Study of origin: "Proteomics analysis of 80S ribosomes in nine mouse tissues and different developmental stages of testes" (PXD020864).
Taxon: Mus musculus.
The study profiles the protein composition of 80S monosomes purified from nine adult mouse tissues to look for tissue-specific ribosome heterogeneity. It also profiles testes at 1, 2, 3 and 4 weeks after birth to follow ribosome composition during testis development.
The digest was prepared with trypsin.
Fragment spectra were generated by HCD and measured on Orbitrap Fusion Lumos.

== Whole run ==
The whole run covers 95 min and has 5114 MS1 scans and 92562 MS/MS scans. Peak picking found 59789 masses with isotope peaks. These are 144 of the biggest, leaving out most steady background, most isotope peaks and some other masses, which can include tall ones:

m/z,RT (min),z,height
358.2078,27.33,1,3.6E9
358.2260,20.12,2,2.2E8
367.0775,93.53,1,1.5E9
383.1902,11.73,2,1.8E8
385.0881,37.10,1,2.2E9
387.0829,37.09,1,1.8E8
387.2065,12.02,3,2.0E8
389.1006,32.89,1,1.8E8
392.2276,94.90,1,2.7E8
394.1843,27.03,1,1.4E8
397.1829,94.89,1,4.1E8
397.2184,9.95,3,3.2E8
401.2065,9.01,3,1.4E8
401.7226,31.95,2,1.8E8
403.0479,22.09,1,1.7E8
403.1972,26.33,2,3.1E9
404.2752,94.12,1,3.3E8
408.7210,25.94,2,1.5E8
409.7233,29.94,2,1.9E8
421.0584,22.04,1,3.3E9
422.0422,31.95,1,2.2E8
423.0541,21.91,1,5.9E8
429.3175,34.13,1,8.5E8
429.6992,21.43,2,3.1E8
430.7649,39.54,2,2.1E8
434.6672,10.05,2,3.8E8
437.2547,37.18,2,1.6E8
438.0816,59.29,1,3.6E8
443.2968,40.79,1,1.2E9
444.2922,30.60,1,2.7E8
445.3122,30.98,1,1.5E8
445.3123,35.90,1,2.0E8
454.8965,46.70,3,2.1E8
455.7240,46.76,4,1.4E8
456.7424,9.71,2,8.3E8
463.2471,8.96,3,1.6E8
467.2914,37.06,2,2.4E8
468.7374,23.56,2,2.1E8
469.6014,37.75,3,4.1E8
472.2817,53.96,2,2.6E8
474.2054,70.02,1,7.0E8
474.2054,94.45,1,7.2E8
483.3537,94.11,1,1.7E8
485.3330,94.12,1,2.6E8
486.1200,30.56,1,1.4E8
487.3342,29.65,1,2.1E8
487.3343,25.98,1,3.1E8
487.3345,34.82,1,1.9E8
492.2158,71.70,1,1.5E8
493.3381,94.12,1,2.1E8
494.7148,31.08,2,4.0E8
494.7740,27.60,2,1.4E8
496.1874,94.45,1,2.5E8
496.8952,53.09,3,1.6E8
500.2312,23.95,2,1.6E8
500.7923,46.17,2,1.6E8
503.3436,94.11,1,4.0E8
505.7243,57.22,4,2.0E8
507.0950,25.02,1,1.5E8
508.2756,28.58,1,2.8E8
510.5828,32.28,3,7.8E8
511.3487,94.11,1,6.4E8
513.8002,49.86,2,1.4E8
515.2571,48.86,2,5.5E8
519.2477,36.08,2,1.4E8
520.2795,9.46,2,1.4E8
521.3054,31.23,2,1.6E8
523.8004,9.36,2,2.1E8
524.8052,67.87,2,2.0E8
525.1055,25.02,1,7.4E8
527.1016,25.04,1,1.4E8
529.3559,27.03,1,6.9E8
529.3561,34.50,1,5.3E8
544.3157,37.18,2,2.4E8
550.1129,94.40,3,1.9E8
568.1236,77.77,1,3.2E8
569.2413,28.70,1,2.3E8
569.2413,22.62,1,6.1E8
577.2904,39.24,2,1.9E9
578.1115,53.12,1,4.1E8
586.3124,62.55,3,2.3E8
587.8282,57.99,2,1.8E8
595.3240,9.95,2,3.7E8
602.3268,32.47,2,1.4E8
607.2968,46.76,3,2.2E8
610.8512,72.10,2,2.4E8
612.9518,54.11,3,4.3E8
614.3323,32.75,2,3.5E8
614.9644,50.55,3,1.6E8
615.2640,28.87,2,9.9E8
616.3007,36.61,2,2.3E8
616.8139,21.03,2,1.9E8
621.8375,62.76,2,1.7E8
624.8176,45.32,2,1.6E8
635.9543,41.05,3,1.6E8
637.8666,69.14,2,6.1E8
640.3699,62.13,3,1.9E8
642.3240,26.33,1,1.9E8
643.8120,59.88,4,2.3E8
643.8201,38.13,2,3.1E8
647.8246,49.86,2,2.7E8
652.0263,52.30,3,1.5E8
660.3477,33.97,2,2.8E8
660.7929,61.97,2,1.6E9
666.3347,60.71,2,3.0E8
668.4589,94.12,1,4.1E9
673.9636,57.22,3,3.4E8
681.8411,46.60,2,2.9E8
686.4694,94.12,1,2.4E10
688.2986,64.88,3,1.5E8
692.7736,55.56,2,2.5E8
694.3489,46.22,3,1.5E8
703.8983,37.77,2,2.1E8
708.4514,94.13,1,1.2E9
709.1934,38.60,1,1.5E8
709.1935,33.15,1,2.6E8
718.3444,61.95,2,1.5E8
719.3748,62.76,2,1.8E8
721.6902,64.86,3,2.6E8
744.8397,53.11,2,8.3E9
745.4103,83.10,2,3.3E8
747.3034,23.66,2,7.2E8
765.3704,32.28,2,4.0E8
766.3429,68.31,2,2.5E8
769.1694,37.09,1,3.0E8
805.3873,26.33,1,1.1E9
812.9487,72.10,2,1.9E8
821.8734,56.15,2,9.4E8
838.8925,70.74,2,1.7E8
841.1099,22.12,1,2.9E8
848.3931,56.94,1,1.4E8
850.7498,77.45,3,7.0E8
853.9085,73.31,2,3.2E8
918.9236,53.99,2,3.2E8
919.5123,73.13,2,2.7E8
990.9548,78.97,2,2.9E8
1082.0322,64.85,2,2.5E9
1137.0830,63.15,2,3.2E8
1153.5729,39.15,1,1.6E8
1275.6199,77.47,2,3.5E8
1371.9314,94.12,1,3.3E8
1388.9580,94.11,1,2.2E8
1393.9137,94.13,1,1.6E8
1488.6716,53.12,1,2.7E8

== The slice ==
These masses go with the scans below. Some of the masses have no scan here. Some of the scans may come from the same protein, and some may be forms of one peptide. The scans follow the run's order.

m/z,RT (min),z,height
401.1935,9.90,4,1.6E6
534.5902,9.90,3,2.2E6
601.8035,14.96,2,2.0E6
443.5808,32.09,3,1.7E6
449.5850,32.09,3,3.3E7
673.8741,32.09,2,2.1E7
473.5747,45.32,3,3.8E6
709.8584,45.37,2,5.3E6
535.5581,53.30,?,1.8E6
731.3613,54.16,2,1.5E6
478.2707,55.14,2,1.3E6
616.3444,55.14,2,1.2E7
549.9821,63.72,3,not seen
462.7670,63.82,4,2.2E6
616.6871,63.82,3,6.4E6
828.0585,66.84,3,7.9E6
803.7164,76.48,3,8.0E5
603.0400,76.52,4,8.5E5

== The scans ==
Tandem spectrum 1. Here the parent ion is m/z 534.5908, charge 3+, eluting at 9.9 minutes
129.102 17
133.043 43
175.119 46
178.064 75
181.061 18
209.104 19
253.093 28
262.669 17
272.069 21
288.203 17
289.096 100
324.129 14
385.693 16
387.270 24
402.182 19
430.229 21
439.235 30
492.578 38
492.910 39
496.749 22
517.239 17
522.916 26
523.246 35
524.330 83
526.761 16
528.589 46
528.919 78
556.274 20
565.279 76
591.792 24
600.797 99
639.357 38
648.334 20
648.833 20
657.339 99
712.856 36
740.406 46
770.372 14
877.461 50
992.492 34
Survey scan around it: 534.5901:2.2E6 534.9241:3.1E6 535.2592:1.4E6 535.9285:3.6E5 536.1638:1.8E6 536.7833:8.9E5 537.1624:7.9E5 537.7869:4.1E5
What each peak is:
289.096	b2
657.339	y11²⁺
600.797	y10²⁺
524.330	y4
528.919	precursor-NH3³⁺
565.279	y9²⁺
877.461	y7
528.589	precursor-H2O³⁺
740.406	y6
175.119	y1
133.043	a1
639.357	y5
712.856	y12-NH3²⁺
992.492	y8
439.235	y7²⁺
253.093	int HD
591.792	y10-H2O²⁺
387.270	y3
496.749	y8²⁺
430.229	y7-H2O²⁺
272.069	b2-NH3
648.833	y11-H2O²⁺+i
648.334	y11-H2O²⁺
556.274	y9-H2O²⁺
209.104	int AH
402.182	b3
262.669	y4²⁺
288.203	y2
324.129	int AHD
Possible peptides:
1. C(cam)QIAHDHTDHVIR	0.99
Source protein: Cytochrome P450 4B1 (Cyp4b1, Q64462)

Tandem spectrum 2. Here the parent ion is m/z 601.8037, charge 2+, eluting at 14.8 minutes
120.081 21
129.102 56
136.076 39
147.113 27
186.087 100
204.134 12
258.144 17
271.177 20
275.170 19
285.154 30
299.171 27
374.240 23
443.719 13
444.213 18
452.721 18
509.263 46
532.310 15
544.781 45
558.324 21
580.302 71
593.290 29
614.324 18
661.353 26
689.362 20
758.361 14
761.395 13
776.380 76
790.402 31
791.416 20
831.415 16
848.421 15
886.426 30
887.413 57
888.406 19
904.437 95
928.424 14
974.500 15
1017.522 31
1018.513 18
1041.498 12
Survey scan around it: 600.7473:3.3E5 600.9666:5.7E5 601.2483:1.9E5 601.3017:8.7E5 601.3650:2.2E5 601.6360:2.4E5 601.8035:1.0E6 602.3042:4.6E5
What each peak is:
186.087	b2
904.437	y7
776.380	y6
887.413	y7-NH3
129.102	y1-H2O
509.263	y8²⁺
544.781	y9²⁺
1017.522	y8
886.426	y7-H2O
593.290	precursor-NH3²⁺
299.171	b3
147.113	y1
661.353	y5
271.177	a3
275.170	y2
444.213	y7-NH3²⁺
452.721	y7²⁺
258.144	y2-NH3
532.310	y4
758.361	y6-H2O
443.719	y7-H2O²⁺
Possible peptides:
1. (carb)-AALQDEKEQK	0.85
2. other	0.15
Source protein: Cytochrome P450 4B1 (Cyp4b1, Q64462)

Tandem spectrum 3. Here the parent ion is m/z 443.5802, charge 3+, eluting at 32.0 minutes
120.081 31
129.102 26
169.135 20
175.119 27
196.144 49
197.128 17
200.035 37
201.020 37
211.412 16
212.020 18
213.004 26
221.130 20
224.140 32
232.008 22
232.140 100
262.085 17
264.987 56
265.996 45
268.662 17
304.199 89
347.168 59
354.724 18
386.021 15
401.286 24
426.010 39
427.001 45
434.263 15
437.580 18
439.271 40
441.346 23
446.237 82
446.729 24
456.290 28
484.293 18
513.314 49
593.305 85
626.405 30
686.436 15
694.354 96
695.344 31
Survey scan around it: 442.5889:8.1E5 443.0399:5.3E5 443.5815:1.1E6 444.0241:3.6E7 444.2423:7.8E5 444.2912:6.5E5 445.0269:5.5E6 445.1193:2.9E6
What each peak is:
232.140	y2
694.354	y6
593.305	y5
446.237	y4
347.168	y3
439.271	b4
224.140	b2-H2O
120.081	Imm-F
175.119	y1
169.135	int PV-CO
437.580	precursor-H2O³⁺
268.662	b5²⁺
197.128	int PV
Possible peptides:
1. QLS(-h2o)KPVTFVDGR	0.80
2. other	0.20
Source protein: Cytochrome P450 4B1 (Cyp4b1, Q64462), if the peptide is right

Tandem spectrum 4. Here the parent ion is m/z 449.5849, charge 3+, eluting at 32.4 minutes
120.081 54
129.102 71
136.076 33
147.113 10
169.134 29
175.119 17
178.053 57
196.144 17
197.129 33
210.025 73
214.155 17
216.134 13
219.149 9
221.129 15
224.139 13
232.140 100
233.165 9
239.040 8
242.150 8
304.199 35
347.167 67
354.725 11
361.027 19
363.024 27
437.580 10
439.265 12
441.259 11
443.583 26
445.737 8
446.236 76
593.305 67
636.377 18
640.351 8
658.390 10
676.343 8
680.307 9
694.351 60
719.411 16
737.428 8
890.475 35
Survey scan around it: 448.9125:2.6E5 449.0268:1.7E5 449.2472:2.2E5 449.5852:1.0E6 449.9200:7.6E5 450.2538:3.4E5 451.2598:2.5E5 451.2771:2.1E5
What each peak is:
232.140	y2
446.236	y4
347.167	y3
593.305	y5
694.351	y6
120.081	Imm-F
890.475	y8
197.129	int PV
169.134	int PV-CO
443.583	precursor-H2O³⁺
636.377	b6-NH3
214.155	a2
175.119	y1
216.134	int SK
224.139	b2-H2O
439.265	b4-H2O
676.343	y6-H2O
242.150	b2
445.737	y8²⁺
Possible peptides:
1. QLSKPVTFVDGR	0.99
Source protein: Cytochrome P450 4B1 (Cyp4b1, Q64462)

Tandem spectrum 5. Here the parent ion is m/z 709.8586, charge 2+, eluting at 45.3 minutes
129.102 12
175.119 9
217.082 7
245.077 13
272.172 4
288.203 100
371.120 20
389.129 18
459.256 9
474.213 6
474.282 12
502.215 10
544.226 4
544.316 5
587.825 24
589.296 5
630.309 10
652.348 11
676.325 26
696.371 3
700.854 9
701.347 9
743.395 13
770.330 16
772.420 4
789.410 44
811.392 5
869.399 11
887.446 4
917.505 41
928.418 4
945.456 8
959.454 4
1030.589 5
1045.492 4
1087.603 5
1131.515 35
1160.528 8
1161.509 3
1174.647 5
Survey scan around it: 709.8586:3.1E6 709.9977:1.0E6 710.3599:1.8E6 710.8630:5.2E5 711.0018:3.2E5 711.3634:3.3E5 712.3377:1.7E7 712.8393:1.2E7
What each peak is:
288.203	y2
789.410	y7
917.505	y8
1131.515	b11
676.325	y6
587.825	y11²⁺
371.120	b4-H2O
389.129	b4
743.395	b7
245.077	b2
652.348	y12²⁺
502.215	b5
630.309	b6
701.347	precursor-NH3²⁺
175.119	y1
459.256	y8²⁺
700.854	precursor-H2O²⁺
945.456	b9
217.082	a2
1174.647	y11
589.296	y5
1087.603	y10
1030.589	y9
928.418	b9-NH3
Possible peptides:
1. DESGIKLSDADLR	0.99
Source protein: Cytochrome P450 4B1 (Cyp4b1, Q64462)
Probable second peptide in the scan: REEEPEVVDSFDTERYK (3+, m/z 710.00): y5 696.371, b6 770.330, y6 811.392, b7 869.399, y8 1045.492, y9 1160.528

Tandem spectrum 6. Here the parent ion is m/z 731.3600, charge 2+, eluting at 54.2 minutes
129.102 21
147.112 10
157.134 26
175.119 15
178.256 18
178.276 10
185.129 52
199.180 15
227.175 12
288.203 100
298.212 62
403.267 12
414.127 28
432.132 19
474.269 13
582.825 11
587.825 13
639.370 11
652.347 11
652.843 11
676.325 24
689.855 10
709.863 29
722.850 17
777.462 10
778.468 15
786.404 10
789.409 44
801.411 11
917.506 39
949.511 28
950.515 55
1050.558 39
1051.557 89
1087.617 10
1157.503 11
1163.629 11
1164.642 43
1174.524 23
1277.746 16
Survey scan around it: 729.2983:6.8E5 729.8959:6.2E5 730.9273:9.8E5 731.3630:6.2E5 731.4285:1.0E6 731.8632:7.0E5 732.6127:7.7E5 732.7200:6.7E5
Compared with scan 5, this peptide measures about 43.00 Da heavier. Shared peaks include scan 5's y1, y2, y6, y7, y8, y10, y11²⁺ and y12²⁺. Shifted by that mass: that scan's b4 to 432.132, b7 to 786.404, b11 to 1174.524.
What each peak is:
288.203	y2
789.409	y7
917.506	y8
414.127	b4-H2O
676.325	y6
1174.524	b11
432.132	b4
722.850	precursor-NH3²⁺
175.119	y1
587.825	y11²⁺
474.269	y4
652.843	y12²⁺+i
1157.503	b11-NH3
652.347	y12²⁺
1087.617	y10
786.404	b7
Possible peptides:
1. (carb)-DESGIKLSDADLR	0.85
2. other	0.15
Source protein: Cytochrome P450 4B1 (Cyp4b1, Q64462)

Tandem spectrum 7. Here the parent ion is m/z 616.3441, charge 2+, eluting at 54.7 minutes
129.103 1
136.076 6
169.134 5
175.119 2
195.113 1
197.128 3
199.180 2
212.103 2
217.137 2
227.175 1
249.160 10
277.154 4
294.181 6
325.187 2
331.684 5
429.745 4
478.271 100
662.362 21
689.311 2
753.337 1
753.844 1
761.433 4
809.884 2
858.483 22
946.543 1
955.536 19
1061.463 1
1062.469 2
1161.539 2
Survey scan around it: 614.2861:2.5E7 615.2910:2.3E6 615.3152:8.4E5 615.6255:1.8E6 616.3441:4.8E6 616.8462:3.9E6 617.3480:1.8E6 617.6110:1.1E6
What each peak is:
478.271	y8²⁺
858.483	y7
662.362	y5
955.536	y8
249.160	a2
294.181	int PPV
136.076	Imm-Y
331.684	y5²⁺
169.134	int PV-CO
429.745	y7²⁺
277.154	b2
761.433	y6
197.128	int PV
175.119	y1
325.187	int VPQ
195.113	int PP
Possible peptides:
1. LYPPVPQVYR	0.99
Source protein: Cytochrome P450 4B1 (Cyp4b1, Q64462)

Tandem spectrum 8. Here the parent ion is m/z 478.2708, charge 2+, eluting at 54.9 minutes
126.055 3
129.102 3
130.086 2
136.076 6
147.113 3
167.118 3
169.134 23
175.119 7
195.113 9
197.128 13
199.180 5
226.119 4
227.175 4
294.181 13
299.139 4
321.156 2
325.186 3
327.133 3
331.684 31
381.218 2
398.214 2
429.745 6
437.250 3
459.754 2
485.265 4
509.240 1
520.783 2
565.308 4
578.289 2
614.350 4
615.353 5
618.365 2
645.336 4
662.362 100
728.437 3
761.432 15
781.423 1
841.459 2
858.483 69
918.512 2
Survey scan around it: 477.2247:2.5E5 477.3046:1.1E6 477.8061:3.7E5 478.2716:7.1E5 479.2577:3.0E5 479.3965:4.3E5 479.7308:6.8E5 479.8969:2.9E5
Compared with scan 7, this peptide measures about 276.15 Da lighter. The two peak together, so the shorter may have broken off the longer in the ion source. Recurring here: that scan's y1, y5, y5²⁺, y6, y7 and y7²⁺.
What each peak is:
662.362	y5
858.483	y7
331.684	y5²⁺
169.134	int PV-CO
761.432	y6
197.128	int PV
294.181	b3
195.113	b2
175.119	y1
136.076	Imm-Y
429.745	y7²⁺
565.308	y4
645.336	y5-NH3
226.119	int PQ
325.186	int VPQ
167.118	a2
437.250	y3
618.365	b6
381.218	y6²⁺
841.459	y7-NH3
321.156	y2-NH3
781.423	b7
Possible peptides:
1. PPVPQVYR	0.99
Source protein: Cytochrome P450 4B1 (Cyp4b1, Q64462)

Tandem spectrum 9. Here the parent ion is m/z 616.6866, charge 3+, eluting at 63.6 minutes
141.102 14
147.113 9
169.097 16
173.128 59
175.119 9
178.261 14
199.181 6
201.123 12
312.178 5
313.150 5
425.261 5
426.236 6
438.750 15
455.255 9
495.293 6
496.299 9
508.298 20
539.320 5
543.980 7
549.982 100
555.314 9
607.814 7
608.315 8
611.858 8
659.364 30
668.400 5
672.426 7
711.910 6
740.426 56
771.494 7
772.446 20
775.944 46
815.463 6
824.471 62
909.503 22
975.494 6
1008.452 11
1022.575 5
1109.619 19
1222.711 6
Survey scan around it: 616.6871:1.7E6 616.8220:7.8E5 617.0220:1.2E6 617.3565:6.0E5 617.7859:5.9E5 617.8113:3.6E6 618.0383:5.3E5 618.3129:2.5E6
What each peak is:
549.982	y15³⁺
824.471	y15²⁺
173.128	a2
740.426	y13²⁺
775.944	y14²⁺
659.364	y5
909.503	y7
772.446	y6
1109.619	y9
169.097	int PA
141.102	int PA-CO
201.123	b2
175.119	y1
496.299	y4
555.314	y9²⁺
455.255	y7²⁺
611.858	y10²⁺
711.910	y12²⁺
1222.711	y10
815.463	y15-H2O²⁺
426.236	b5
668.400	y11²⁺
539.320	int PAGSLI
425.261	y3
312.178	y2
313.150	int PAGS
Possible peptides:
1. SLPAGSLISLHIYALHR	0.99
Source protein: Cytochrome P450 4B1 (Cyp4b1, Q64462)

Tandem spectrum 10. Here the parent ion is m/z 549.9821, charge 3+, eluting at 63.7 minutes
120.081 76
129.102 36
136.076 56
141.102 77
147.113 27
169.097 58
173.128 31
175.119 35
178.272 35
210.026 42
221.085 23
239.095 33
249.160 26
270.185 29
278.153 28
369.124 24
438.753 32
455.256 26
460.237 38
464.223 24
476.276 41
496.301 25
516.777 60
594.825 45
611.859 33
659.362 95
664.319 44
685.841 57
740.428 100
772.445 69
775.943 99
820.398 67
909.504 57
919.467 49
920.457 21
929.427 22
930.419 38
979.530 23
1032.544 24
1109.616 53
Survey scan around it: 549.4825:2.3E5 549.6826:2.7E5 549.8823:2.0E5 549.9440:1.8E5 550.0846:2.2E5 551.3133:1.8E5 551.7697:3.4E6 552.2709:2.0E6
Relative to scan 9, the neutral mass is about 200.11 Da lighter. Shared peaks include scan 9's y5, y6, y7, y7²⁺, y9, y10²⁺, y13²⁺ and y14²⁺.
What each peak is:
740.428	y13²⁺
775.943	y14²⁺
659.362	y5
141.102	a2
772.445	y6
169.097	b2
909.504	y7
136.076	Imm-Y
1109.616	y9
175.119	y1
611.859	y10²⁺
438.753	b9²⁺
455.256	y7²⁺
496.301	y4
Possible peptides:
1. PAGSLISLHIYALHR	0.99
Source protein: Cytochrome P450 4B1 (Cyp4b1, Q64462)

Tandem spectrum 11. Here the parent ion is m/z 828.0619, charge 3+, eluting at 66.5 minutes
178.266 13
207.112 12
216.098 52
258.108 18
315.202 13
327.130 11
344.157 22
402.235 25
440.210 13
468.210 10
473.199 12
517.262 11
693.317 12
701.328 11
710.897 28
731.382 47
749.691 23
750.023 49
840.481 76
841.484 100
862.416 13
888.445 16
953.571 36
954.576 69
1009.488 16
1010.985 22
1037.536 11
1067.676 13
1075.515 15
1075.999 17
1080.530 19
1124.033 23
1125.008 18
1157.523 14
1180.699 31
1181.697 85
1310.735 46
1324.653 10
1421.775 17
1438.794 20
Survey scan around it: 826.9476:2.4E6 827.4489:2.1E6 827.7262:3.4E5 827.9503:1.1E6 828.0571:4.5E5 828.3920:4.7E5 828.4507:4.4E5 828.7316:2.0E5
What each peak is:
216.098	int SAG
750.023	y20³⁺+i
731.382	y7
1124.033	y20²⁺
749.691	y20³⁺
1010.985	y18²⁺
1080.530	y10
1009.488	y9
888.445	y16²⁺
1075.515	y19²⁺
1157.523	b10
862.416	y8
207.112	a2
701.328	b12²⁺
1324.653	y12
Possible peptides:
1. FSPENMTGRHPFAFMPFSAGPR with an M+1 precursor	0.90
Source protein: Cytochrome P450 4B1 (Cyp4b1, Q64462)

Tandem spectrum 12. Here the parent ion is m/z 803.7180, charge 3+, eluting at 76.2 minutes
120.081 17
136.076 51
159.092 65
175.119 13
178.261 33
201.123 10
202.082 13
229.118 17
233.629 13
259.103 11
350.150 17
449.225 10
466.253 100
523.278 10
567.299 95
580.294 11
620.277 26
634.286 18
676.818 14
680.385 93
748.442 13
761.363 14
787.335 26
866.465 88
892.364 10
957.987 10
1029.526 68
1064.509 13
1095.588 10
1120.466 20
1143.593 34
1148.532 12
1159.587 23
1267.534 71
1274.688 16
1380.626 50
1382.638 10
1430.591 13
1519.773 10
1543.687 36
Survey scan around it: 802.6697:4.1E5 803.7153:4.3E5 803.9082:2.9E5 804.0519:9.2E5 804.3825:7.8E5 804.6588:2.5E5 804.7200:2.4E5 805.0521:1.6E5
What each peak is:
466.253	y4
567.299	y5
680.385	y6
866.465	y7
1267.534	b10
1029.526	y8
159.092	Imm-W
136.076	Imm-Y
1380.626	b11
1543.687	b12
1120.466	b9
350.150	int YW
229.118	b2
120.081	Imm-F
175.119	y1
233.629	y4²⁺
1148.532	y18²⁺
449.225	y4-NH3
201.123	a2
Possible peptides:
1. IDSFQYHNDFIYWLTPHGR	0.99
Source protein: Cytochrome P450 4B1 (Cyp4b1, Q64462)

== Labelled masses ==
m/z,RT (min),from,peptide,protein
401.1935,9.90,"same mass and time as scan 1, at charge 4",C(cam)QIAHDHTDHVIR,Cyp4b1
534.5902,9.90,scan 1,C(cam)QIAHDHTDHVIR,Cyp4b1
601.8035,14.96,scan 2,(carb)-AALQDEKEQK,Cyp4b1
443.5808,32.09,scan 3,QLS(-h2o)KPVTFVDGR (uncertain),"Cyp4b1, if the peptide is right"
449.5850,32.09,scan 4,QLSKPVTFVDGR,Cyp4b1
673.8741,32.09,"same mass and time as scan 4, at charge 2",QLSKPVTFVDGR,Cyp4b1
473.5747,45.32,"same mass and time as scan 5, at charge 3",DESGIKLSDADLR,Cyp4b1
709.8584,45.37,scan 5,DESGIKLSDADLR,Cyp4b1
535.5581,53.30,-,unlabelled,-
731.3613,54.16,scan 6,(carb)-DESGIKLSDADLR,Cyp4b1
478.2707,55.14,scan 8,PPVPQVYR,Cyp4b1
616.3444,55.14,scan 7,LYPPVPQVYR,Cyp4b1
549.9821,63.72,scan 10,PAGSLISLHIYALHR,Cyp4b1
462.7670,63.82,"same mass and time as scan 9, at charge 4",SLPAGSLISLHIYALHR,Cyp4b1
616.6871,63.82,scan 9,SLPAGSLISLHIYALHR,Cyp4b1
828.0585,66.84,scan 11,FSPENMTGRHPFAFMPFSAGPR with an M+1 precursor,Cyp4b1
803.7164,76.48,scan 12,IDSFQYHNDFIYWLTPHGR,Cyp4b1
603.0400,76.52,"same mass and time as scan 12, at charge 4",IDSFQYHNDFIYWLTPHGR,Cyp4b1

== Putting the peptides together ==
- Scans 1, 2, 4, 5, 6, 7, 8, 9, 10, 11 and 12: 10 peptides of Cytochrome P450 4B1 (Cyp4b1, Q64462). These scans cover residues 226-244, 250-262, 266-275, 294-306, 376-414 and 430-451 of its 511 residues. Scan 3 may belong here too.